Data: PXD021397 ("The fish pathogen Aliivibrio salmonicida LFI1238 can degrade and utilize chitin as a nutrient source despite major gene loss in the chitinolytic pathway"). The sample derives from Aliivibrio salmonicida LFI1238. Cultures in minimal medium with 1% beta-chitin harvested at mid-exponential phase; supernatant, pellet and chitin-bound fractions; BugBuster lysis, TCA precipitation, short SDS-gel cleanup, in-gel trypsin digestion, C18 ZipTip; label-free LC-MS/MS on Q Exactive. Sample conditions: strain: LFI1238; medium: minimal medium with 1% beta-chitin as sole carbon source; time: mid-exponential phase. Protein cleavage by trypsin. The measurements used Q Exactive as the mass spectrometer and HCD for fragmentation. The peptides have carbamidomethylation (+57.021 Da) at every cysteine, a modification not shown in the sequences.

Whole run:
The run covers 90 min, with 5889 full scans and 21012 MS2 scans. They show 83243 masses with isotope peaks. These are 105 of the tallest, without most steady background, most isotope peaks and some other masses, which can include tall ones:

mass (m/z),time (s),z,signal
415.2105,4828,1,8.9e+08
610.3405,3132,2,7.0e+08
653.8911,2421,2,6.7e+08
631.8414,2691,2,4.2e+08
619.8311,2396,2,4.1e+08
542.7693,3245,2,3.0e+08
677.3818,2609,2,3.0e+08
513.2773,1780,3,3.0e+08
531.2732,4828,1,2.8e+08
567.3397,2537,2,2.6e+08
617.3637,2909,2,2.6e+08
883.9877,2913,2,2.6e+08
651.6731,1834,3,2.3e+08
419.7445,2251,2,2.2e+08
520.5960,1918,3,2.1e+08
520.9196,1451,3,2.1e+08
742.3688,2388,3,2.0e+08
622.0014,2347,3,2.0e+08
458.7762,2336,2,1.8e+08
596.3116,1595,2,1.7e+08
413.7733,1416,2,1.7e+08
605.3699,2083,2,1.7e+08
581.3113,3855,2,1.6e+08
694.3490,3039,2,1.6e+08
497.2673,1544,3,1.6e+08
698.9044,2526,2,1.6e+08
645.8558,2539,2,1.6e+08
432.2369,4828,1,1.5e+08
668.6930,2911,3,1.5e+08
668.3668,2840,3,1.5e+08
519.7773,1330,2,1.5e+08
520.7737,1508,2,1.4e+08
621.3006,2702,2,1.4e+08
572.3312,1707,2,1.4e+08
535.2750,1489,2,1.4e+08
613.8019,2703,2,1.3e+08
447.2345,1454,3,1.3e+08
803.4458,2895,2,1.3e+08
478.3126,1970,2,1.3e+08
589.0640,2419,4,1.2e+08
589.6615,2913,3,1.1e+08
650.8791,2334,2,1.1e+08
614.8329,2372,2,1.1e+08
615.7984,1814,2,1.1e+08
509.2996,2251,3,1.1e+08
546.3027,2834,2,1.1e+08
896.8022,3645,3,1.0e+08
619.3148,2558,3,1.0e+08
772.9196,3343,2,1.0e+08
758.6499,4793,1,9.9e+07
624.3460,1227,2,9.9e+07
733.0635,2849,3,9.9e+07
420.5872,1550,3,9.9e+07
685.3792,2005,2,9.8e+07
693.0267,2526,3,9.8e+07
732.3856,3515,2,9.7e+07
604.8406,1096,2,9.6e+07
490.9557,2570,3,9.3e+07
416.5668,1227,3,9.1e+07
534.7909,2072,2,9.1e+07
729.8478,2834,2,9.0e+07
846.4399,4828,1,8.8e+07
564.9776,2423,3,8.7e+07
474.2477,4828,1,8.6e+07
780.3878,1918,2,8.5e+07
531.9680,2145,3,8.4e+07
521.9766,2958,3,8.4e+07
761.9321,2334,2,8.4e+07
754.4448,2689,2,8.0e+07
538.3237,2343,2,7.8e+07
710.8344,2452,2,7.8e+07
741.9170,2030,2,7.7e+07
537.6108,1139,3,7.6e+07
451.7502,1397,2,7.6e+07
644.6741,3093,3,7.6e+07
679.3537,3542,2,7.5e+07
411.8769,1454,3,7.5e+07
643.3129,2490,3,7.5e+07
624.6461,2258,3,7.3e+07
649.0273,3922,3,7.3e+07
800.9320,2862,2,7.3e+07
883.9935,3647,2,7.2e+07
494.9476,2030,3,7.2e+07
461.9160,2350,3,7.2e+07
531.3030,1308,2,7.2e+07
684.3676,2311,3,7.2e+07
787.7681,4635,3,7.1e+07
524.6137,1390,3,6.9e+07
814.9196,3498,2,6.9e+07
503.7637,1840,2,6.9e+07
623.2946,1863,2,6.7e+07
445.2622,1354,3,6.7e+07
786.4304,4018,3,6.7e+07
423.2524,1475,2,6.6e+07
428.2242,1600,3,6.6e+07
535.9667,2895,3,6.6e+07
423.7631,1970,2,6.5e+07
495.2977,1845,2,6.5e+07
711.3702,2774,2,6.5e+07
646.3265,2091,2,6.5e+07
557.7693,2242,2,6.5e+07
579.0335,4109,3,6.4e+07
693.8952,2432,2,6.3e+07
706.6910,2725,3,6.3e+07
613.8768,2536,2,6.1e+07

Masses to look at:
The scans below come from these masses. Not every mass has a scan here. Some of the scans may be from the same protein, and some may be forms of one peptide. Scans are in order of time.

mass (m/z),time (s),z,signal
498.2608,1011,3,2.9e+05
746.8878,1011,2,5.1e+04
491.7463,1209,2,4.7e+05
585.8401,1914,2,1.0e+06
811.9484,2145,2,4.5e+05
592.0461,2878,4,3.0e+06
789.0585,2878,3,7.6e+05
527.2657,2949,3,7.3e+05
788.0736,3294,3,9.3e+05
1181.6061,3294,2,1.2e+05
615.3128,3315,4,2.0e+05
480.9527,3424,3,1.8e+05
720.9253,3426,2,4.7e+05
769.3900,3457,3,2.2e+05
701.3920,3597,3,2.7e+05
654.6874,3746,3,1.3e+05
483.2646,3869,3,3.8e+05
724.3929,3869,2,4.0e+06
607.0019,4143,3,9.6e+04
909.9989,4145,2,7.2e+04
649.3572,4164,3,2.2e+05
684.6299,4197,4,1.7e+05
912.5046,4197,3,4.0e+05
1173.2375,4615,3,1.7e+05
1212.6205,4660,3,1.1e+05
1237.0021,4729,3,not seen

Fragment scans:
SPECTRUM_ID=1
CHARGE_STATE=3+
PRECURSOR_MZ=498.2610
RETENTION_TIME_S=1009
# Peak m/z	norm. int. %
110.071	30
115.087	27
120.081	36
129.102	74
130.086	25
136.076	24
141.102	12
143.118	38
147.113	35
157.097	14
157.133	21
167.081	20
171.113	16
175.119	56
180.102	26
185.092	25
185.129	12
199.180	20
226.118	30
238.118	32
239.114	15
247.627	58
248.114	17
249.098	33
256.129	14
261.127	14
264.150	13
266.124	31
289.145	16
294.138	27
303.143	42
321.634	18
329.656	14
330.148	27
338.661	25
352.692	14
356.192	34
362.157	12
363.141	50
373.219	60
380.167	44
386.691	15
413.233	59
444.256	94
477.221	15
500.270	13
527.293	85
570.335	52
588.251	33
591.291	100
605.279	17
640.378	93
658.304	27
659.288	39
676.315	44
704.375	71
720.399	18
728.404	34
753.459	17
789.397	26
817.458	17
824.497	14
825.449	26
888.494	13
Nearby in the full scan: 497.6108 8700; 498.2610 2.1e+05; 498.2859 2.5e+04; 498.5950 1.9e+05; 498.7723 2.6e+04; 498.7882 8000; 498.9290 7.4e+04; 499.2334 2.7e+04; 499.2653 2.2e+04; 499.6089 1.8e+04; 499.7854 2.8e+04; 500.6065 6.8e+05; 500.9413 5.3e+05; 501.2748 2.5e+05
Annotation:
y_1+: 175.119
y_3+: 373.219
y_4+: 444.256
y_5+: 591.291
y_6+: 704.375
y_6++: 352.692
y_7+: 817.458
y_8+: 888.494
b_2+: 266.124
b_3+: 380.167
b_4+: 477.221
b_4++: 239.114
b_5+: 605.279
b_5++: 303.143
b_6+: 676.315
b_6++: 338.661
b_7+: 789.397
y_3-NH3+: 356.192
y_5-CH4SO+: 527.293
y_6-CH4SO+: 640.378
y_7-CH4SO+: 753.459
y_8-CH4SO+: 824.497
y_9-NH3++: 500.270
b_2-H2O+: 248.114
b_2-NH3+: 249.098
b_3-H2O+: 362.157
b_3-NH3+: 363.141
b_5-NH3+: 588.251
b_5-H2O++: 294.138
b_6-H2O+: 658.304
b_6-NH3+: 659.288
b_6-H2O++: 329.656
b_6-NH3++: 330.148
b_7-NH3++: 386.691
internal AI-CO: 157.133
internal AI: 185.129
internal PQ: 226.118
internal IM(ox): 261.127
imm. H: 110.071
Potential peptides: {"QHNPQAIIM(ox)APTR": "confident, 99%"}

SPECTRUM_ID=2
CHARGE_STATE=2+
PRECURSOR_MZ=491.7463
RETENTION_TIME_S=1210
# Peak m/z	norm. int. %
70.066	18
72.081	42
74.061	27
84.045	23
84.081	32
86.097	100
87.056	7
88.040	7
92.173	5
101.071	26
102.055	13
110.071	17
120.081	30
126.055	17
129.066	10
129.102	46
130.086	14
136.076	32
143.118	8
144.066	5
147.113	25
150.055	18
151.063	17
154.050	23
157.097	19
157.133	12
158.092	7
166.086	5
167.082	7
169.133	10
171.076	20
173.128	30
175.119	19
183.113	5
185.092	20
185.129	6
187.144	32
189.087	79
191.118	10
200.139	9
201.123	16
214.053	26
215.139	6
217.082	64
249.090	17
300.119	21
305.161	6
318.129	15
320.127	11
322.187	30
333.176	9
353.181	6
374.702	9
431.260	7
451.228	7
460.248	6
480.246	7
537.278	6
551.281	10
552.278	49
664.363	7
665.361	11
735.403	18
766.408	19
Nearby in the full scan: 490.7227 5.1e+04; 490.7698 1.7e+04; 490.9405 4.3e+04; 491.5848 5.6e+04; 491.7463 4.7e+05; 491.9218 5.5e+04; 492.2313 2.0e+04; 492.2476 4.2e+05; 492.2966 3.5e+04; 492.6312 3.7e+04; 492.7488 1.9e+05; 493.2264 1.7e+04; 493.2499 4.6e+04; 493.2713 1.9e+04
Annotation:
y_1+: 175.119
y_2+: 322.187
y_3+: 451.228
y_4+: 552.278
y_5+: 665.361
y_6+: 766.408
b_2+: 217.082
b_3+: 318.129
y_1-NH3+: 158.092
y_2-NH3+: 305.161
y_6-H2O++: 374.702
b_3-H2O+: 300.119
a_2+: 189.087
imm. T: 74.061
imm. E-H2O: 84.045
imm. L/I: 86.097
imm. E: 102.055
imm. F: 120.081
Potential peptides: {"SETITEFR": "confident, 99%"}

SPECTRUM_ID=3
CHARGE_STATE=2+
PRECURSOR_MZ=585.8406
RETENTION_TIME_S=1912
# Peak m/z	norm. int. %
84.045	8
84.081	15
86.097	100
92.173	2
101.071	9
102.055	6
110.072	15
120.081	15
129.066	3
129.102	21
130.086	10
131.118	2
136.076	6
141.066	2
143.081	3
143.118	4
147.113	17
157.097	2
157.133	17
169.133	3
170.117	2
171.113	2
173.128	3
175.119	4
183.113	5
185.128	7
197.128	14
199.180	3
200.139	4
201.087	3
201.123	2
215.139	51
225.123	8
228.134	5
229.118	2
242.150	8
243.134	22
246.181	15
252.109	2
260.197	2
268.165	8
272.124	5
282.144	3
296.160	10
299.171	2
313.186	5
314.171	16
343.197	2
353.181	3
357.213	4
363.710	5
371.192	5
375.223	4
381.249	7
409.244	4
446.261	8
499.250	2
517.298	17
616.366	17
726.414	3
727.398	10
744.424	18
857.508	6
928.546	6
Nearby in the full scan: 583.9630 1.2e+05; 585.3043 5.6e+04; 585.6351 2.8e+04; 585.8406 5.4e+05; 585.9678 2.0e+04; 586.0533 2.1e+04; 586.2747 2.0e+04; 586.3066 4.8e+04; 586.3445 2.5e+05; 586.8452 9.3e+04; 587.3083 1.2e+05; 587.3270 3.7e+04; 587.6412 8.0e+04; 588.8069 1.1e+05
Annotation:
y_1+: 147.113
y_2+: 246.181
y_3+: 375.223
y_4+: 446.261
y_5+: 517.298
y_6+: 616.366
y_7+: 744.424
y_8+: 857.508
y_9+: 928.546
b_2+: 243.134
b_3+: 314.171
y_1-H2O+: 129.102
y_1-NH3+: 130.086
y_3-H2O+: 357.213
y_7-H2O+: 726.414
y_7-NH3+: 727.398
y_7-H2O++: 363.710
b_2-H2O+: 225.123
b_3-H2O+: 296.160
b_4-H2O+: 409.244
a_1+: 102.055
a_2+: 215.139
internal AA: 143.081
internal VA-CO: 143.118
internal LA-CO: 157.133
internal VA: 171.113
internal LA: 185.128
internal QV-CO: 200.139
internal AE: 201.087
internal EV-CO: 201.123
internal QV: 228.134
internal EV: 229.118
internal IQ: 242.150
internal AAE: 272.124
internal QVA: 299.171
internal AIQ: 313.186
internal VAAE: 371.192
imm. E-H2O: 84.045
imm. K-NH3: 84.081
imm. L/I: 86.097
imm. Q: 101.071
Potential peptides: {"ELAIQVAAEVK": "confident, 99%"}

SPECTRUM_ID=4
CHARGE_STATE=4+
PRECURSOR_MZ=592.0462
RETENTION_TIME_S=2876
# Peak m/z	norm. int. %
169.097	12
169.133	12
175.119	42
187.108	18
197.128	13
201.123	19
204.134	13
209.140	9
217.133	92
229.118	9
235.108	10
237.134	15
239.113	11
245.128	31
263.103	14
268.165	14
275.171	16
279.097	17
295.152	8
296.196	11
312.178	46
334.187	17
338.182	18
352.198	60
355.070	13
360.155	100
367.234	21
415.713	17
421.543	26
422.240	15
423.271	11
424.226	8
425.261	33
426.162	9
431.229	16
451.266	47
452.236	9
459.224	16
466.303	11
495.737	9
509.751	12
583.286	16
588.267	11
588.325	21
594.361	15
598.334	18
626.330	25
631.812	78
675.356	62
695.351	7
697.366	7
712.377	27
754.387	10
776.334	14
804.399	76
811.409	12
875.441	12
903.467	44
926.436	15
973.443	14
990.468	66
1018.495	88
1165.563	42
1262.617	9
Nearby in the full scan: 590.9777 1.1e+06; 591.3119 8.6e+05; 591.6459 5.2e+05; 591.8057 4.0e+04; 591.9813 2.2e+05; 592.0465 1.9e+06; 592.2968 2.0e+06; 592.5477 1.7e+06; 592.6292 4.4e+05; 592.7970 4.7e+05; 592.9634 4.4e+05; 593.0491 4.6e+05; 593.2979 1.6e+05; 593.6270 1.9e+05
Annotation:
y_1+: 175.119
y_2+: 312.178
y_3+: 425.261
y_4+: 588.325
y_5+: 675.356
y_5++: 338.182
y_6+: 804.399
y_7+: 903.467
y_7++: 452.236
y_8+: 1018.495
y_8++: 509.751
y_9+: 1165.563
y_9++: 583.286
y_10+: 1262.617
y_10++: 631.812
y_10+++: 421.543
b_3+: 352.198
b_4+: 451.266
b_5+: 598.334
b_6+: 712.377
b_7+: 875.441
b_8+: 990.468
b_8++: 495.737
y_2-NH3+: 295.152
b_2-H2O+: 197.128
b_3-H2O+: 334.187
b_4-H2O++: 217.133
b_6-NH3+: 695.351
b_8-NH3+: 973.443
a_4+: 423.271
internal DI-CO: 201.123
internal HV-CO: 209.140
internal DI: 229.118
internal FD-CO: 235.108
internal HV: 237.134
internal TH: 239.113
internal PF: 245.128
internal FD: 263.103
internal YD: 279.097
internal PFD: 360.155
internal PFDV: 459.224
internal PFDVE: 588.267
Potential peptides: {"ITHVFNYDIPFDVESYIHR": "confident, 99%"}

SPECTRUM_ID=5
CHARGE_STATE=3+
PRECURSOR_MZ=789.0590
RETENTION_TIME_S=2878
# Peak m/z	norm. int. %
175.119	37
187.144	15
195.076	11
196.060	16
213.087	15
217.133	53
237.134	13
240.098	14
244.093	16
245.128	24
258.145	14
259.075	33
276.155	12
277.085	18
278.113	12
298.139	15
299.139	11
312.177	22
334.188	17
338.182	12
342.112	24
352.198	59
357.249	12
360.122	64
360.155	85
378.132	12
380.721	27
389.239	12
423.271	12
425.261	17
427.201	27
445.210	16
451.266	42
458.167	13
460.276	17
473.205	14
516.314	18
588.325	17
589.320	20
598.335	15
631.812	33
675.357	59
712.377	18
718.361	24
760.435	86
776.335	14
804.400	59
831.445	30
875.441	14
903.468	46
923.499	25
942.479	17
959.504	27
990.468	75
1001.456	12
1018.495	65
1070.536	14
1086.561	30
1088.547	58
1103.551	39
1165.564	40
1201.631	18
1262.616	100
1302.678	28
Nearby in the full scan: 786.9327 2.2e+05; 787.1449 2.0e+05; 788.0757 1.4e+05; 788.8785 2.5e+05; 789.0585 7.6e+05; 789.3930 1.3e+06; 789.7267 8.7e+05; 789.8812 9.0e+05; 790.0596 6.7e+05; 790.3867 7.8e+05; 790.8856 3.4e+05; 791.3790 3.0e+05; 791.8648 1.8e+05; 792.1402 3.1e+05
The same neutral mass as scan 4, in a different charge state and at about the same time. Shared peaks include scan 4's y_5+, y_5++, y_6+, y_7+, y_8+, y_9+, y_10+ and y_10++.
Annotation:
y_1+: 175.119
y_2+: 312.177
y_3+: 425.261
y_4+: 588.325
y_5+: 675.357
y_5++: 338.182
y_6+: 804.400
y_7+: 903.468
y_8+: 1018.495
y_9+: 1165.564
y_10+: 1262.616
y_10++: 631.812
b_3+: 352.198
b_4+: 451.266
b_5+: 598.335
b_6+: 712.377
b_7+: 875.441
b_8+: 990.468
b_9+: 1103.551
b_3-H2O+: 334.188
b_4-H2O++: 217.133
a_2+: 187.144
a_4+: 423.271
internal HV: 237.134
internal PF: 245.128
internal NY: 278.113
internal PFD: 360.155
Potential peptides: {"ITHVFNYDIPFDVESYIHR": "confident, 99%"}

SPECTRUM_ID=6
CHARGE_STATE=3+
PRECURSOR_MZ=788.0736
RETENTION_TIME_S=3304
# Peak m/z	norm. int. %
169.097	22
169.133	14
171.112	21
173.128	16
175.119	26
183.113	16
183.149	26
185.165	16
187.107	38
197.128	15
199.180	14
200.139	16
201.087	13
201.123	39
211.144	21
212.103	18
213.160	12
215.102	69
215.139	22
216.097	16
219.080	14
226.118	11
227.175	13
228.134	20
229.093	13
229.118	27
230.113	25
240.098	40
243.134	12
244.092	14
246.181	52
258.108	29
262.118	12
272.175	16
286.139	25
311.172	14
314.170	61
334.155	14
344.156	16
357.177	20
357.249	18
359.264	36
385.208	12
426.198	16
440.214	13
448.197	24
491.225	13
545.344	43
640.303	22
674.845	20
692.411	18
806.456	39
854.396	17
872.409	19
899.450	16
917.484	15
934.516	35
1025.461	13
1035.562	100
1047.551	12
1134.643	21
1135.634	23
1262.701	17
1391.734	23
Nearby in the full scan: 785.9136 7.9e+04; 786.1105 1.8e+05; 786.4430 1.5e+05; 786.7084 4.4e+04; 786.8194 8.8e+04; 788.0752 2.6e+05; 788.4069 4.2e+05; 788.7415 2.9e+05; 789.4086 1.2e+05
Annotation:
y_2+: 246.181
y_3+: 359.264
y_4+: 545.344
y_5+: 692.411
y_6+: 806.456
y_7+: 934.516
y_8+: 1035.562
y_11+: 1391.734
b_2+: 215.102
b_3+: 314.170
b_4+: 385.208
b_9+: 872.409
y_7-NH3+: 917.484
b_9-H2O+: 854.396
a_2+: 187.107
internal VA: 171.112
internal TV-CO: 173.128
internal TV-H2O: 183.113
internal IV-CO: 185.165
internal QV-CO: 200.139
internal TV: 201.123
internal TQ-H2O: 212.103
internal IV: 213.160
internal TN: 216.097
internal QV: 228.134
internal NN: 229.093
internal VE: 229.118
internal TQ: 230.113
internal EQ-H2O: 240.098
internal EQ: 258.108
internal NF: 262.118
internal DVA: 286.139
internal FW: 334.155
internal TQN: 344.156
internal VEQ: 357.177
internal NFW: 448.197
internal TQNF: 491.225
Potential peptides: {"VDVAGTNNTVEQVTQNFWIVK": "confident, 99%"}

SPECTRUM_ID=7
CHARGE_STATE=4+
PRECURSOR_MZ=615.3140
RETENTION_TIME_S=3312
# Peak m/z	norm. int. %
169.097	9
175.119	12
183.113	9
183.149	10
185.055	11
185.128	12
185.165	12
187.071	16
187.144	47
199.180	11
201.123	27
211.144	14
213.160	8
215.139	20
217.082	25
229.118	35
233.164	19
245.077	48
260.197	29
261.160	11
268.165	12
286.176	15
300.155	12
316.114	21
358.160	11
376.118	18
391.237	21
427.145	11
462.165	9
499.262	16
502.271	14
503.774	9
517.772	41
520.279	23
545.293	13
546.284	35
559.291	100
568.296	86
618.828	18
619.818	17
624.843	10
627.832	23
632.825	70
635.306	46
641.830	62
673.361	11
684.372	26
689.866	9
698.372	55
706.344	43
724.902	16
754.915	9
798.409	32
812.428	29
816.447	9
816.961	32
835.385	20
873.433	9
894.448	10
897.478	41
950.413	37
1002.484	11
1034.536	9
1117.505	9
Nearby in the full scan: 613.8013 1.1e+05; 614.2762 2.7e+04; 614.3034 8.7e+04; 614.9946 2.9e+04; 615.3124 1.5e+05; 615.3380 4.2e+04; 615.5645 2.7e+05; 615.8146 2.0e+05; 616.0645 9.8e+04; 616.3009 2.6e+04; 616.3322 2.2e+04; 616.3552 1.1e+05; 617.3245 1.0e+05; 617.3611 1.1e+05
Annotation:
y_2+: 260.197
y_3+: 391.237
y_4+: 520.279
y_5+: 635.306
y_6+: 706.344
y_7+: 835.385
y_8+: 950.413
b_4+: 499.262
b_7+: 798.409
b_8+: 897.478
b_9+: 1034.536
b_9++: 517.772
b_10++: 568.296
b_11++: 641.830
b_12++: 698.372
b_13++: 754.915
b_14++: 812.428
y_4-H2O+: 502.271
b_10-H2O++: 559.291
b_11-H2O++: 632.825
b_12-NH3++: 689.866
internal GE: 187.071
internal EV-CO: 201.123
internal DE-CO: 217.082
internal EV: 229.118
internal FI-CO: 233.164
internal DE: 245.077
internal FI: 261.160
internal LGE: 300.155
internal DEA: 316.114
internal LDE: 358.160
internal DEM: 376.118
Potential peptides: {"DRLNLGEVHTFILDEADEMLK": "confident, 99%"}

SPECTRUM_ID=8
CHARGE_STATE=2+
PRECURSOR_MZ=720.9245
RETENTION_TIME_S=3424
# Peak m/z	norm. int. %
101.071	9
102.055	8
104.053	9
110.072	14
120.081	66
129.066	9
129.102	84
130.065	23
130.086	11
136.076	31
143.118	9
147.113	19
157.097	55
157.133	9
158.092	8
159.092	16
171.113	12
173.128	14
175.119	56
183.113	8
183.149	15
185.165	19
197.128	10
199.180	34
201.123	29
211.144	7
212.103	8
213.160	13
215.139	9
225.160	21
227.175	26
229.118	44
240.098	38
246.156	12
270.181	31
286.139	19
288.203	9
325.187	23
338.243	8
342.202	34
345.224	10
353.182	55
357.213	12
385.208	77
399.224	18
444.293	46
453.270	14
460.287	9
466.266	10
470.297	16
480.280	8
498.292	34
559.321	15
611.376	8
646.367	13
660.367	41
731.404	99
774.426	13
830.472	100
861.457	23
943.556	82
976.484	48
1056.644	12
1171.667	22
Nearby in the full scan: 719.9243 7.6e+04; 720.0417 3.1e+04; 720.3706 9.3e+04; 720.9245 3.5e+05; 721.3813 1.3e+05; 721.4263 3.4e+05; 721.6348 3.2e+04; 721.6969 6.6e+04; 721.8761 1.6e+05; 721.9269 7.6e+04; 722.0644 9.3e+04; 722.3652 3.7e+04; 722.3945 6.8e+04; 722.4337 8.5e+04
Annotation:
y_1+: 175.119
y_2+: 246.156
y_3+: 345.224
y_4+: 444.293
y_5+: 559.321
y_6+: 660.367
y_7+: 731.404
y_8+: 830.472
y_9+: 943.556
y_10+: 1056.644
y_11+: 1171.667
b_2+: 157.097
b_3+: 270.181
b_4+: 385.208
b_5+: 498.292
b_6+: 611.376
y_1-NH3+: 158.092
b_5-H2O+: 480.280
a_2+: 129.102
a_4+: 357.213
a_5+: 470.297
internal VA-CO: 143.118
internal VA: 171.113
internal VI-CO: 185.165
internal IL-CO: 199.180
internal ID-CO: 201.123
internal VI: 213.160
internal IL: 227.175
internal ID: 229.118
internal IDI: 342.202
Potential peptides: {"GVIDILVATDVVAR": "confident, 99%"}

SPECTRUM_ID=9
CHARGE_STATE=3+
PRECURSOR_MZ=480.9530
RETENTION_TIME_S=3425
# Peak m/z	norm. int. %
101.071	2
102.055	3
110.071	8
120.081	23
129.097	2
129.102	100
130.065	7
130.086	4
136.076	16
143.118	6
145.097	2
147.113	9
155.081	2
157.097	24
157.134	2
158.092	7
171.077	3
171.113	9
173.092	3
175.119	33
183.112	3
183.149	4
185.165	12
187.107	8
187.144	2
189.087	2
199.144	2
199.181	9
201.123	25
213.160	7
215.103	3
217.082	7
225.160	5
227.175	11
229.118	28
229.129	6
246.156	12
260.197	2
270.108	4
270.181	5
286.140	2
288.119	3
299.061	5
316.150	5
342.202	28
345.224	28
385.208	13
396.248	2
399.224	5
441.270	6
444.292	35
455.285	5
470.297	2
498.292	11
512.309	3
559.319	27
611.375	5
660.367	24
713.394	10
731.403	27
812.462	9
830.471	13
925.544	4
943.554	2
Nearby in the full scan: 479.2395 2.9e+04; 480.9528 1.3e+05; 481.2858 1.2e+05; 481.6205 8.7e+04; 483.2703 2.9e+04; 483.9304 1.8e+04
The same neutral mass as scan 8, in a different charge state and at about the same time. The peaks in common include scan 8's y_2+, y_3+, y_4+, y_5+, y_6+, y_7+, y_8+ and y_9+.
Annotation:
y_1+: 175.119
y_2+: 246.156
y_3+: 345.224
y_4+: 444.292
y_5+: 559.319
y_6+: 660.367
y_7+: 731.403
y_8+: 830.471
y_9+: 943.554
b_2+: 157.097
b_3+: 270.181
b_4+: 385.208
b_5+: 498.292
b_6+: 611.375
y_1-NH3+: 158.092
y_2-NH3+: 229.129
y_7-H2O+: 713.394
y_8-H2O+: 812.462
y_9-H2O+: 925.544
a_2+: 129.102
a_5+: 470.297
internal VA-CO: 143.118
internal AT-CO: 145.097
internal AT-H2O: 155.081
internal VA: 171.113
internal AT: 173.092
internal VI-CO: 185.165
internal DV-CO: 187.107
internal TD-CO: 189.087
internal VV: 199.144
internal IL-CO: 199.181
internal ID-CO: 201.123
internal VI: 213.160
internal DV: 215.103
internal TD: 217.082
internal IL: 227.175
internal ID: 229.118
internal ATD-H2O: 270.108
internal ATD: 288.119
internal TDV: 316.150
internal IDI: 342.202
internal VIDI: 441.270
internal IDIL: 455.285
Potential peptides: {"GVIDILVATDVVAR": "confident, 99%"}

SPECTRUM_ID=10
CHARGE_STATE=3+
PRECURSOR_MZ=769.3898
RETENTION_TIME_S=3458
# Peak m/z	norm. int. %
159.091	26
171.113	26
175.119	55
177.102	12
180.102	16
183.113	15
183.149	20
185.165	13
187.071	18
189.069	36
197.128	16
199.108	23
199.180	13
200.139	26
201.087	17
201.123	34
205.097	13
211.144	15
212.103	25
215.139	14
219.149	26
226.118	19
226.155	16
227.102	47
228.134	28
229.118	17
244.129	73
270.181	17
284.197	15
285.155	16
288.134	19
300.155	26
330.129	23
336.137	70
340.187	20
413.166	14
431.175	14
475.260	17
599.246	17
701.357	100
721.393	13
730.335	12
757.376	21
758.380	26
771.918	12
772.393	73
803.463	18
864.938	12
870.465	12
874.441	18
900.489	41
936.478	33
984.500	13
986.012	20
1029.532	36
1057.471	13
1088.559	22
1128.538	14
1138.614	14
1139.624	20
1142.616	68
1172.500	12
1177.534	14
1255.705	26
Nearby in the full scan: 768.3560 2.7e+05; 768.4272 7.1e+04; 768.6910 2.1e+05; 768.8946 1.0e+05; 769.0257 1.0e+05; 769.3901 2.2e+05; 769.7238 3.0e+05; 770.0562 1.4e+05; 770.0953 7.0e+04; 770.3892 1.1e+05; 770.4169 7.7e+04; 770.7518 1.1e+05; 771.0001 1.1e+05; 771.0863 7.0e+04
Annotation:
y_1+: 175.119
y_4+: 475.260
y_6+: 701.357
y_7+: 772.393
y_8+: 900.489
y_9+: 1029.532
y_10+: 1142.616
y_11+: 1255.705
y_12++: 721.393
y_13++: 771.918
y_16++: 936.478
y_17++: 986.012
b_2+: 189.069
b_3+: 336.137
internal GF-CO: 177.102
internal VT-H2O: 183.113
internal PE-CO: 199.108
internal KA: 200.139
internal VT: 201.123
internal GF: 205.097
internal PE: 227.102
internal TW: 288.134
internal VDD: 330.129
internal DDVT: 431.175
imm. W: 159.091
Potential peptides: {"MGFVDDVTWILEKAPETAQR": "confident, 99%"}

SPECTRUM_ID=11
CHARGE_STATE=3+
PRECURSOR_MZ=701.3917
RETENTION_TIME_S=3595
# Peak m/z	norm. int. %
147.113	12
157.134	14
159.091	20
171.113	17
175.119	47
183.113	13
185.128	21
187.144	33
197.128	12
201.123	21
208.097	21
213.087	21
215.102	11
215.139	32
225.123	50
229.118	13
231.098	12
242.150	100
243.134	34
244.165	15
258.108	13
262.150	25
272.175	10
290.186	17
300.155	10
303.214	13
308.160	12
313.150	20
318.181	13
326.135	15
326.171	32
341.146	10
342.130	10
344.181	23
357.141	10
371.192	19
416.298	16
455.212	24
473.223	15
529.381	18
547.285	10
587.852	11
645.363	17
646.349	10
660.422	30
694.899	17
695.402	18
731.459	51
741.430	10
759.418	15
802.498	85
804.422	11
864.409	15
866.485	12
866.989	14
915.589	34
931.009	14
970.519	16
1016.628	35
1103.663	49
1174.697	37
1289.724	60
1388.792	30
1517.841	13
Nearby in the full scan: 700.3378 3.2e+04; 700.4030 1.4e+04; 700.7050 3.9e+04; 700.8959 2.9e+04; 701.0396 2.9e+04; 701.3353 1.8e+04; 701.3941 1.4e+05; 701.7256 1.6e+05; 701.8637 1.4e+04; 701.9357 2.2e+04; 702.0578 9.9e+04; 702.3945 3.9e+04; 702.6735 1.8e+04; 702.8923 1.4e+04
Annotation:
y_1+: 175.119
y_2+: 303.214
y_3+: 416.298
y_4+: 529.381
y_5+: 660.422
y_6+: 731.459
y_7+: 802.498
y_8+: 915.589
y_9+: 1016.628
y_10+: 1103.663
y_11+: 1174.697
y_11++: 587.852
y_12+: 1289.724
y_12++: 645.363
y_13+: 1388.792
y_13++: 694.899
y_14+: 1517.841
y_14++: 759.418
y_16++: 866.485
y_17++: 931.009
b_2+: 242.150
b_3+: 371.192
b_2-NH3+: 225.123
b_4-NH3+: 455.212
internal IA-CO: 157.134
internal IA: 185.128
internal TL-CO: 187.144
internal TL-H2O: 197.128
internal EV-CO: 201.123
internal ET-H2O: 213.087
internal VD: 215.102
internal TL: 215.139
internal EV: 229.118
internal ET: 231.098
internal LE: 243.134
internal QE: 258.108
internal ETL-H2O: 326.171
internal ETL: 344.181
internal ETLE: 473.223
y_13++ isotope: 695.402
y_16++ isotope: 866.989
Potential peptides: {"LQETLEVDASTIAAMLLKR": "confident, 99%"}

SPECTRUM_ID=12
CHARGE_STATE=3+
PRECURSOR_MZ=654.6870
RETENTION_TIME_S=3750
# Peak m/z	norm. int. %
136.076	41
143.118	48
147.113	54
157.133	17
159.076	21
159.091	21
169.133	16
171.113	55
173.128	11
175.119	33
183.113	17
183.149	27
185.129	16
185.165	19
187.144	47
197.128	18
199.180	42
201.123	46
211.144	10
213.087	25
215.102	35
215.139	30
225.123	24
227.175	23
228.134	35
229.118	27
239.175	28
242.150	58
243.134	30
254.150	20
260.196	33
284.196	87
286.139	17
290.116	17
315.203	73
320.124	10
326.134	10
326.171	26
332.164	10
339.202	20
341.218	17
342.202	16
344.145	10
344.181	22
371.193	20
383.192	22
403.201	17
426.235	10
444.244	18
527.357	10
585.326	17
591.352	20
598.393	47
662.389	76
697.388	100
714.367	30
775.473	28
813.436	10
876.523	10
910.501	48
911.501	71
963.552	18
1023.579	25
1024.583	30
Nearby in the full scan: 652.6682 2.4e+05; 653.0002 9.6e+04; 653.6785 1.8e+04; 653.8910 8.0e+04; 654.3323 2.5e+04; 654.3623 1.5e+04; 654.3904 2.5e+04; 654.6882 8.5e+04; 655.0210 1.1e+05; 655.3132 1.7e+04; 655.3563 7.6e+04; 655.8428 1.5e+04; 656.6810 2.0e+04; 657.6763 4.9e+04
Relative to scan 11, this peptide measures about 140.11 Da lighter. Shared peaks include scan 11's b_2+ and b_3+. Moved by the same mass: that scan's y_6+ to 591.352 (y_5+ here), y_7+ to 662.389 (y_6+ here), y_8+ to 775.473 (y_7+ here), y_9+ to 876.523 (y_8+ here), y_10+ to 963.552 (y_9+ here).
Annotation:
y_1+: 147.113
y_2+: 260.196
y_3++: 187.144
y_5+: 591.352
y_6+: 662.389
y_7+: 775.473
y_8+: 876.523
y_9+: 963.552
b_2+: 242.150
b_3+: 371.193
b_5+: 585.326
b_6+: 714.367
b_7+: 813.436
y_5-CH4SO+: 527.357
y_6-CH4SO+: 598.393
b_2-NH3+: 225.123
internal VDA: 286.139
internal AAM(ox): 290.116
internal EVD-H2O: 326.134
internal ETL-H2O: 326.171
internal AM(ox)L: 332.164
internal LEV: 342.202
internal EVD: 344.145
internal ETL: 344.181
internal IAAM(ox): 403.201
Potential peptides: {"LQETLEVDASTIAAM(ox)LLK": "confident, 99%"}

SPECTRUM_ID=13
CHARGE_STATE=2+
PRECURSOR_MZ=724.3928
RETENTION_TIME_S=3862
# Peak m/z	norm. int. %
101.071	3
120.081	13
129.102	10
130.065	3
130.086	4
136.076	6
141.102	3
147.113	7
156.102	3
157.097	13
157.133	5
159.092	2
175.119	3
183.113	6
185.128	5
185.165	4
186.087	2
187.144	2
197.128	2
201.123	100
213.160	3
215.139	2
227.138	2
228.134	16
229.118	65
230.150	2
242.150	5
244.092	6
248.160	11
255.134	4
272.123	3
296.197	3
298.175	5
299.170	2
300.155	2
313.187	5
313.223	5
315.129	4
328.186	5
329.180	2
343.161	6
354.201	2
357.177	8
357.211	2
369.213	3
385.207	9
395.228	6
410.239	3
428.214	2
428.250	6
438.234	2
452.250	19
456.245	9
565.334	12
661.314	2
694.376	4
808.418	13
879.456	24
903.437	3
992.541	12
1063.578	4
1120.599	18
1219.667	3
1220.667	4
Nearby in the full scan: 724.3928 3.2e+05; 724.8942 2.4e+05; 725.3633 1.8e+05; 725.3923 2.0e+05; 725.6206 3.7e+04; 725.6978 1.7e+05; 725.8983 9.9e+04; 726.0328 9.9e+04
Annotation:
y_1+: 147.113
y_2+: 248.160
y_3+: 395.228
y_4+: 452.250
y_5+: 565.334
y_6+: 694.376
y_7+: 808.418
y_8+: 879.456
y_9+: 992.541
y_10+: 1063.578
y_11+: 1120.599
y_12+: 1219.667
b_2+: 229.118
b_3+: 328.186
b_4+: 385.207
b_5+: 456.245
y_1-H2O+: 129.102
y_1-NH3+: 130.086
y_2-H2O+: 230.150
b_5-H2O+: 438.234
a_2+: 201.123
a_4+: 357.211
a_5+: 428.250
internal VG: 157.097
internal AL-CO: 157.133
internal AL: 185.128
internal IV-CO: 185.165
internal AN: 186.087
internal IV: 213.160
internal VGA: 228.134
internal GAL: 242.150
internal NE: 244.092
internal LAN: 299.170
internal ELG: 300.155
internal GALA: 313.187
internal ANE: 315.129
internal NEL: 357.177
internal LANE: 428.214
imm. F: 120.081
y_12+ isotope: 1220.667
Potential peptides: {"DIVGALANELGFTK": "confident, 99%"}

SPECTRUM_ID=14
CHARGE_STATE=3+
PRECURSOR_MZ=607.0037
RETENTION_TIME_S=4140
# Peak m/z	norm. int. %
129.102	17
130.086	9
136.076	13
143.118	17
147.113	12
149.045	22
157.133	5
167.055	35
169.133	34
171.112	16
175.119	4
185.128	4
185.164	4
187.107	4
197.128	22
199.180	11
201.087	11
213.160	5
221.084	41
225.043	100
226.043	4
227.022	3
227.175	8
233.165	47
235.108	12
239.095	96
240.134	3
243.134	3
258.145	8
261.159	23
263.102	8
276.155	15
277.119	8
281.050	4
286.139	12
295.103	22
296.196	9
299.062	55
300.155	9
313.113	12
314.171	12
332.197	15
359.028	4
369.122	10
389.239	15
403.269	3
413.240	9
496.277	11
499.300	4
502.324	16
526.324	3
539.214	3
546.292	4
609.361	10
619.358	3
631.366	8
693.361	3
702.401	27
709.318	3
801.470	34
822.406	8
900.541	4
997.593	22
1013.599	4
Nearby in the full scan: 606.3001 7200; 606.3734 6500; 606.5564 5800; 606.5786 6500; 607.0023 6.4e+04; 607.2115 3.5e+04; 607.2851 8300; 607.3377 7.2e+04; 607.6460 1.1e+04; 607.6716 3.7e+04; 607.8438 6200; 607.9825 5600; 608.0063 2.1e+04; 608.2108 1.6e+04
Annotation:
y_1+: 147.113
y_2+: 276.155
y_3+: 389.239
y_4+: 502.324
y_5+: 631.366
y_6+: 702.401
y_7+: 801.470
y_8+: 900.541
y_9+: 997.593
y_9++: 499.300
b_2+: 261.159
b_3+: 332.197
b_5+: 546.292
b_6+: 693.361
b_7+: 822.406
y_1-H2O+: 129.102
y_1-NH3+: 130.086
y_2-H2O+: 258.145
a_2+: 233.165
internal AVD: 286.139
internal PVV: 296.196
internal VAE: 300.155
internal AEI: 314.171
internal VAEI: 413.240
internal PVVAE: 496.277
internal PVVAEI: 609.361
Potential peptides: {"FIAVDFEPVVAEILEK": "confident, 99%"}

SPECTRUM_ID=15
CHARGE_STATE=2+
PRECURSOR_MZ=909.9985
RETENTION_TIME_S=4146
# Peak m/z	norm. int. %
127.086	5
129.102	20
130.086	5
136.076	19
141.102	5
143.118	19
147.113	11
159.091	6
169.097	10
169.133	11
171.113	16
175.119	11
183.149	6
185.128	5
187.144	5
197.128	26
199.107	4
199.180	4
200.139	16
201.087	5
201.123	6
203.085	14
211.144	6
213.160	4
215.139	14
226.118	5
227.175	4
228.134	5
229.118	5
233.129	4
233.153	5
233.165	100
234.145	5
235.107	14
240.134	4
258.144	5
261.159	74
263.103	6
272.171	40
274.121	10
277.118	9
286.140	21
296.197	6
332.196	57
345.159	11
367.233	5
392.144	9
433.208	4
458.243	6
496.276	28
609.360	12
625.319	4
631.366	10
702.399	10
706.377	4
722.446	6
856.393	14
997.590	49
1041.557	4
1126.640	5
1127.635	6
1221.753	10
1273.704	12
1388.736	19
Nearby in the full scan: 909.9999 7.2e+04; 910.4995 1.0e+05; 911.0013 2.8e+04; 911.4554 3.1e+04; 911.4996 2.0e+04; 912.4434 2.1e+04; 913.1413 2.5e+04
The same neutral mass as scan 14, in a different charge state and at about the same time. Shared peaks include scan 14's b_2+, b_3+, y_1+, y_5+, y_6+ and y_9+.
Annotation:
y_1+: 147.113
y_5+: 631.366
y_6+: 702.399
y_9+: 997.590
y_10+: 1126.640
y_11+: 1273.704
y_12+: 1388.736
b_2+: 261.159
b_3+: 332.196
y_1-H2O+: 129.102
y_1-NH3+: 130.086
y_2-H2O+: 258.144
a_2+: 233.165
internal AV-CO: 143.118
internal PV-CO: 169.133
internal AV: 171.113
internal IA: 185.128
internal PV: 197.128
internal IL-CO: 199.180
internal AE: 201.087
internal IL: 227.175
internal DF-CO: 235.107
internal DF: 263.103
internal FE: 277.118
internal AVD: 286.140
internal PVV: 296.197
internal PVVA: 367.233
internal DFE: 392.144
internal AVDF: 433.208
internal PVVAE: 496.276
internal PVVAEI: 609.360
y_10+ isotope: 1127.635
Potential peptides: {"FIAVDFEPVVAEILEK": "confident, 99%"}

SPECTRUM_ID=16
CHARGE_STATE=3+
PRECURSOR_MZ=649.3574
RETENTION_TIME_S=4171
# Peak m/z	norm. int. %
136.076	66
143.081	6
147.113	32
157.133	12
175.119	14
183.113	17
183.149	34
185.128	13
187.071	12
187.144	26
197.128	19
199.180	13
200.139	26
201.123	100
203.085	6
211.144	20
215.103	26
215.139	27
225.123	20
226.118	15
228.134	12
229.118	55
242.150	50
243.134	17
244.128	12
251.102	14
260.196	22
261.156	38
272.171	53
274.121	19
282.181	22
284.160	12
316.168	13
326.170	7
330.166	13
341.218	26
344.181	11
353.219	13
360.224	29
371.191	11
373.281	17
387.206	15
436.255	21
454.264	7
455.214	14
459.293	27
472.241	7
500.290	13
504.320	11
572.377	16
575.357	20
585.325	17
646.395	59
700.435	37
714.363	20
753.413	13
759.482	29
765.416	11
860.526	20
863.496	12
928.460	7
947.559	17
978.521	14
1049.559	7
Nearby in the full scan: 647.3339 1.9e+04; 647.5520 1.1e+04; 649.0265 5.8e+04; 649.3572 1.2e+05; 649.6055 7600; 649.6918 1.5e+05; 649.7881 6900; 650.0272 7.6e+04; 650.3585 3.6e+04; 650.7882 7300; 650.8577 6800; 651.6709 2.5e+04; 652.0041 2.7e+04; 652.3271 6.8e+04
Relative to scan 12, the neutral mass is about 15.99 Da lighter. The peaks in common include scan 12's b_2+, b_3+, b_5+, b_6+, y_1+, y_2+ and y_3++. Shifted by that mass: scan 12's y_5+ to 575.357, y_6+ to 646.395, y_7+ to 759.482, y_8+ to 860.526, y_9+ to 947.559.
Annotation:
y_1+: 147.113
y_2+: 260.196
y_3+: 373.281
y_3++: 187.144
y_4+: 504.320
y_5+: 575.357
y_6+: 646.395
y_7+: 759.482
y_8+: 860.526
y_9+: 947.559
b_2+: 242.150
b_3+: 371.191
b_4+: 472.241
b_5+: 585.325
b_6+: 714.363
b_8+: 928.460
b_2-NH3+: 225.123
b_4-NH3+: 455.214
internal AAM: 274.121
internal AML: 316.168
internal ETL-H2O: 326.170
internal ETL: 344.181
internal IAAM: 387.206
Potential peptides: {"LQETLEVDASTIAAMLLK": "confident, 99%"}
Further peaks fit a co-eluting peptide: DLTPIAATIADYGAIVVNK [z=3] - b_2+ 229.118, y_2+ 261.156, b_3+ 330.166, y_3+ 360.224, y_4+ 459.293, y_5+ 572.377, y_7+ 700.435, y_8+ 863.496, y_9+ 978.521, y_10+ 1049.559

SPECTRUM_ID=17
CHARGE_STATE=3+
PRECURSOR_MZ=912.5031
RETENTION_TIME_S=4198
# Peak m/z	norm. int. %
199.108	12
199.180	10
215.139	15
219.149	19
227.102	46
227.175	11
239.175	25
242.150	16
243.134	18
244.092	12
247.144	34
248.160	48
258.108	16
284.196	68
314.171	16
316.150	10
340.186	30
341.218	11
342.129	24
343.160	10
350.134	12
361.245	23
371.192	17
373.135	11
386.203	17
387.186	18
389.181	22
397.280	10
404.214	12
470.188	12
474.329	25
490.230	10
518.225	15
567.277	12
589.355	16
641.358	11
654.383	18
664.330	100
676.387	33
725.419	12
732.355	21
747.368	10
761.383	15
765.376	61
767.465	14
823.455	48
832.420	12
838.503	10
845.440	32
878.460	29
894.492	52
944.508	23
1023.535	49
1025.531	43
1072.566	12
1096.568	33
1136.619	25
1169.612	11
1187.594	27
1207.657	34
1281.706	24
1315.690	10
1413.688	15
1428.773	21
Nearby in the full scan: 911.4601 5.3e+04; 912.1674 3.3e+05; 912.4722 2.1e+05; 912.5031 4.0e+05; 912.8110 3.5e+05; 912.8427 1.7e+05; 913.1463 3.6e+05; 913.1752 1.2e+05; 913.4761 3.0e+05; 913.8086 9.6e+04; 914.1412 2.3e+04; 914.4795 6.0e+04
Annotation:
y_2+: 248.160
y_3+: 361.245
y_4+: 474.329
y_5+: 589.355
y_6+: 676.387
y_7+: 823.455
y_8+: 894.492
y_9+: 1023.535
y_10+: 1136.619
y_11+: 1207.657
y_22++: 1169.612
b_3+: 284.196
b_4+: 397.280
b_7+: 654.383
b_8+: 767.465
b_9+: 838.503
b_13+: 1281.706
b_13++: 641.358
b_14+: 1428.773
y_20-H2O++: 1096.568
internal LGA: 242.150
internal GAE: 258.108
internal AEL: 314.171
internal SDL: 316.150
internal AVLG: 341.218
internal FSD: 350.134
internal LGAE: 371.192
internal AADK: 386.203
Potential peptides: {"LAVLGAELAADKEFVALEAFSDLITK picked at isotope +1": "confident, 99%"}

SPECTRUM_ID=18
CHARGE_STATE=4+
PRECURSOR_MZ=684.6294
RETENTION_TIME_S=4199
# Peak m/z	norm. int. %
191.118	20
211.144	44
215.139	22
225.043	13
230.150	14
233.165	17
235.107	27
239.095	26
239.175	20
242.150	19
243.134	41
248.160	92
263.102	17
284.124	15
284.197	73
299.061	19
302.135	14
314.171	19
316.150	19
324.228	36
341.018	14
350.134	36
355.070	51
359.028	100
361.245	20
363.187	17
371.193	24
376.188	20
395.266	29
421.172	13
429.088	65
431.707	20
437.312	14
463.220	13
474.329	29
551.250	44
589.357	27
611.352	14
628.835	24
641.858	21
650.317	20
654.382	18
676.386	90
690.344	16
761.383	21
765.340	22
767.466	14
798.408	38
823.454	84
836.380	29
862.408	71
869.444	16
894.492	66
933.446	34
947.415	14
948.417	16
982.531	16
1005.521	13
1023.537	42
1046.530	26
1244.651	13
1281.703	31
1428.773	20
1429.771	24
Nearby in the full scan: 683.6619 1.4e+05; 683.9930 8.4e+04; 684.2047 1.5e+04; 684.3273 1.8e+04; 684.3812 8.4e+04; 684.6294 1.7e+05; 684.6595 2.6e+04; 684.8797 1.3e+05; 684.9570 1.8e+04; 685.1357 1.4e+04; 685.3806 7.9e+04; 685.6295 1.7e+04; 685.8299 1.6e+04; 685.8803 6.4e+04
Annotation:
y_2+: 248.160
y_3+: 361.245
y_4+: 474.329
y_5+: 589.357
y_6+: 676.386
y_7+: 823.454
y_8+: 894.492
y_9+: 1023.537
b_3+: 284.197
b_7+: 654.382
b_8+: 767.466
b_13+: 1281.703
b_14+: 1428.773
y_2-H2O+: 230.150
y_9-H2O+: 1005.521
internal LGA: 242.150
internal AEL: 314.171
internal SDL: 316.150
internal FSD: 350.134
internal LGAE: 371.193
internal EFV: 376.188
internal AFSD: 421.172
internal FSDL: 463.220
b_14+ isotope: 1429.771
Potential peptides: {"LAVLGAELAADKEFVALEAFSDLITK picked at isotope +1": "confident, 99%"}

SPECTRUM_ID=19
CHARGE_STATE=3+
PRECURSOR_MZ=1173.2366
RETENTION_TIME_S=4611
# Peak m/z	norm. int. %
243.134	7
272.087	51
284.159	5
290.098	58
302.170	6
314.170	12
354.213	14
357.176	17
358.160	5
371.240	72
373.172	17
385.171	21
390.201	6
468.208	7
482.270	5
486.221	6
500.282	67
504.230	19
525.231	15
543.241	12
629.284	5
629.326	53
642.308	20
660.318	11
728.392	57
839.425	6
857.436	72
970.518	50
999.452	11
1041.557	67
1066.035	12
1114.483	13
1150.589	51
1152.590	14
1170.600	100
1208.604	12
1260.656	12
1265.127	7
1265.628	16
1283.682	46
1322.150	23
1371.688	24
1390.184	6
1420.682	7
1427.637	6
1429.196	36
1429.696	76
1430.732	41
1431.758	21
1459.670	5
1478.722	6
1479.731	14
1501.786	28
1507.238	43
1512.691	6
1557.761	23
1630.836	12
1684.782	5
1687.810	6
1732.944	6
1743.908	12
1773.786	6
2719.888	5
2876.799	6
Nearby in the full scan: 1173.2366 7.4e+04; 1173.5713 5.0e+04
Annotation:
y_3+: 371.240
y_4+: 500.282
y_5+: 629.326
y_6+: 728.392
y_7+: 857.436
y_8+: 970.518
y_9+: 1041.557
y_10+: 1170.600
y_11+: 1283.682
y_13+: 1501.786
y_14+: 1630.836
y_15+: 1743.908
y_20++: 1150.589
y_22++: 1265.127
y_23++: 1322.150
y_24++: 1371.688
y_25++: 1429.196
y_26++: 1478.722
y_27++: 1507.238
y_28++: 1557.761
b_3+: 290.098
b_5+: 504.230
b_7+: 660.318
b_17+: 1773.786
y_3-NH3+: 354.213
y_4-H2O+: 482.270
y_7-H2O+: 839.425
y_10-H2O+: 1152.590
y_25-NH3++: 1420.682
b_3-H2O+: 272.087
b_4-H2O+: 385.171
b_5-H2O+: 486.221
b_6-H2O+: 543.241
b_7-H2O+: 642.308
b_19-H2O++: 999.452
internal IE: 243.134
internal SLT-H2O: 284.159
internal SLT: 302.170
internal VDV: 314.170
internal DIE: 358.160
internal TGVD: 373.172
internal FIE: 390.201
y_22++ isotope: 1265.628
y_25++ isotope: 1429.696
Potential peptides: {"SDSLTGVDVNNDGIRDDIEAFIEALEVEEPVR picked at isotope +1": "confident, 99%"}

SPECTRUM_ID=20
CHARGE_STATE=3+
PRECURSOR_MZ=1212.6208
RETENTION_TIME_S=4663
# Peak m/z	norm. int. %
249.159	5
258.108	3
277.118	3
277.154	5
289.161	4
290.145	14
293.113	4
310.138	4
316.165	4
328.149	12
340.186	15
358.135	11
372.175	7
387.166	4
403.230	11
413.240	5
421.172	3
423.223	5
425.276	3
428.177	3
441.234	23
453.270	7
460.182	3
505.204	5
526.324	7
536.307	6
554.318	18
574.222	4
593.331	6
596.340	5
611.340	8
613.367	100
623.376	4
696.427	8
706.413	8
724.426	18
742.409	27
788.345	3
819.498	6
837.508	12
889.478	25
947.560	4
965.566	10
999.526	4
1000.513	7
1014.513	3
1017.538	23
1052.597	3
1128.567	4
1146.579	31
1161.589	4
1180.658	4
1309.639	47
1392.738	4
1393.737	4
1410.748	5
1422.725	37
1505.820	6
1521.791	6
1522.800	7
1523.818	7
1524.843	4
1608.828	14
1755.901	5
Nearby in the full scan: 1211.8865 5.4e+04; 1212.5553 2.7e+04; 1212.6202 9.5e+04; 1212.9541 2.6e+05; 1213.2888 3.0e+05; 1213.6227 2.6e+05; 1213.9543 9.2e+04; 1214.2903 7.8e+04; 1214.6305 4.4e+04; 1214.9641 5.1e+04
Annotation:
y_2+: 290.145
y_3+: 403.230
y_5+: 613.367
y_6+: 742.409
y_7+: 889.478
y_8+: 1017.538
y_9+: 1146.579
y_10+: 1309.639
y_11+: 1422.725
y_12+: 1521.791
y_13+: 1608.828
y_14+: 1755.901
b_3+: 328.149
b_4+: 441.234
b_5+: 554.318
b_6+: 611.340
b_7+: 724.426
b_8+: 837.508
b_9+: 965.566
b_10+: 1052.597
b_11+: 1180.658
b_13+: 1410.748
b_14+: 1523.818
y_5-NH3+: 596.340
y_8-H2O+: 999.526
y_8-NH3+: 1000.513
y_9-H2O+: 1128.567
b_3-H2O+: 310.138
b_4-H2O+: 423.223
b_5-H2O+: 536.307
b_6-H2O+: 593.331
b_7-H2O+: 706.413
b_8-H2O+: 819.498
b_9-H2O+: 947.560
b_13-H2O+: 1392.738
b_14-H2O+: 1505.820
a_4+: 413.240
a_5+: 526.324
a_7+: 696.427
internal LY-CO: 249.159
internal QE: 258.108
internal FE: 277.118
internal LY: 277.154
internal YE: 293.113
internal PEL: 340.186
internal NDQ: 358.135
internal YEQ: 421.172
internal PELI: 453.270
internal NDQF: 505.204
internal PELIGL: 623.376
b_13-H2O+ isotope: 1393.737
y_12+ isotope: 1522.800
Potential peptides: {"TPELIGLLQSQETINDQFSVLYEQFEPLLDR": "confident, 99%"}

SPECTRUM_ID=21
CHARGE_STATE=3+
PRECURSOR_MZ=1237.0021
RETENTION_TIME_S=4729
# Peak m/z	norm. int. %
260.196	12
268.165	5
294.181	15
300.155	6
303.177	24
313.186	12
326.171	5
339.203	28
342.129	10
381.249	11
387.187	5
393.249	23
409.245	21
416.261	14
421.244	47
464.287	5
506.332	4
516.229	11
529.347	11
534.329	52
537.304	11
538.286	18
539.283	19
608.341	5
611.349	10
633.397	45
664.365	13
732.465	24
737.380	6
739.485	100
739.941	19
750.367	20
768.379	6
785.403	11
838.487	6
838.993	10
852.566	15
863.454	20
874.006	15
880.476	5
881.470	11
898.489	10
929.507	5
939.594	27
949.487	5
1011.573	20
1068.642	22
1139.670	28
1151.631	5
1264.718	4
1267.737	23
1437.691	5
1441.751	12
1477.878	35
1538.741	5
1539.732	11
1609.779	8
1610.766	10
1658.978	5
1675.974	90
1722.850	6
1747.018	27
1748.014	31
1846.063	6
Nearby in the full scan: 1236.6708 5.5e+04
Annotation:
y_3+: 303.177
y_4+: 416.261
y_5+: 529.347
y_7+: 739.485
y_8+: 852.566
y_9+: 939.594
y_10+: 1068.642
y_11+: 1139.670
y_12+: 1267.737
y_14+: 1477.878
y_16+: 1675.974
y_16++: 838.487
y_17+: 1747.018
y_17++: 874.006
y_18+: 1846.063
b_3+: 313.186
b_7+: 785.403
b_8+: 898.489
b_9+: 1011.573
b_4-NH3+: 409.245
b_5-H2O+: 537.304
b_5-NH3+: 538.286
b_7-NH3+: 768.379
b_8-H2O+: 880.476
b_8-NH3+: 881.470
b_11-H2O+: 1151.631
b_12-H2O+: 1264.718
internal VAP: 268.165
internal ALD: 300.155
internal PIQ: 339.203
internal SALD: 387.187
internal PIQAE: 539.283
internal PTPIQA: 608.341
y_16++ isotope: 838.993
y_17+ isotope: 1748.014
Potential peptides: {"QLALEETLLSALDEMGFVAPTPIQAESIPLLLAGR picked at isotope +2": "confident, 99%"}

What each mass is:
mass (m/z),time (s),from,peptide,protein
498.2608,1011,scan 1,QHNPQAIIM(ox)APTR,deaD
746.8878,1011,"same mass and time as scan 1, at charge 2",QHNPQAIIM(ox)APTR,deaD
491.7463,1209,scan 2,SETITEFR,deaD
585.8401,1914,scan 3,ELAIQVAAEVK,deaD
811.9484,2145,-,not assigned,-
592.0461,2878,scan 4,ITHVFNYDIPFDVESYIHR,deaD
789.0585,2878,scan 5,ITHVFNYDIPFDVESYIHR,deaD
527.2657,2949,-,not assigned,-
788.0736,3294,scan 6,VDVAGTNNTVEQVTQNFWIVK,deaD
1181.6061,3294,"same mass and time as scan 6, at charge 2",VDVAGTNNTVEQVTQNFWIVK,deaD
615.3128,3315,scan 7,DRLNLGEVHTFILDEADEMLK,deaD
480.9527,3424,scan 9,GVIDILVATDVVAR,deaD
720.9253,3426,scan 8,GVIDILVATDVVAR,deaD
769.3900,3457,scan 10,MGFVDDVTWILEKAPETAQR,deaD
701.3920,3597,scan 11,LQETLEVDASTIAAMLLKR,deaD
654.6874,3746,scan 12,LQETLEVDASTIAAM(ox)LLK,deaD
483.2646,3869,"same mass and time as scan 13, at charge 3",DIVGALANELGFTK,deaD
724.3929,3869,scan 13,DIVGALANELGFTK,deaD
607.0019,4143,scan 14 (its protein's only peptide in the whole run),FIAVDFEPVVAEILEK,thiI (rests on one peptide)
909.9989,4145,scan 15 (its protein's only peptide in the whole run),FIAVDFEPVVAEILEK,thiI (rests on one peptide)
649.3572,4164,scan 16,LQETLEVDASTIAAMLLK,deaD
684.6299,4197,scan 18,LAVLGAELAADKEFVALEAFSDLITK picked at isotope +1,deaD
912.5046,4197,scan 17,LAVLGAELAADKEFVALEAFSDLITK picked at isotope +1,deaD
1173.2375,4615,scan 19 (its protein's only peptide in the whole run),SDSLTGVDVNNDGIRDDIEAFIEALEVEEPVR picked at isotope +1,Lipoprotein (B6EP90) (rests on one peptide)
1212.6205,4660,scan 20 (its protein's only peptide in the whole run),TPELIGLLQSQETINDQFSVLYEQFEPLLDR,Lipoprotein (B6EP90) (rests on one peptide)
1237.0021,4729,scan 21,QLALEETLLSALDEMGFVAPTPIQAESIPLLLAGR picked at isotope +2,deaD

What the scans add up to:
- Scans 1, 2, 3, 4, 5, 6, 7, 8, 9, 10, 11, 12, 13, 16, 17, 18 and 21: 13 peptides of ATP-dependent RNA helicase DeaD (deaD, B6ER63). These scans cover residues 2-44, 72-95, 143-183, 208-228, 294-307, 314-332, 384-428 and 506-519 of its 641 residues.
- Scans 19 and 20: 2 peptides of Lipoprotein (VSAL_I0132, B6EP90). These scans cover residues 37-99 of its 196 residues.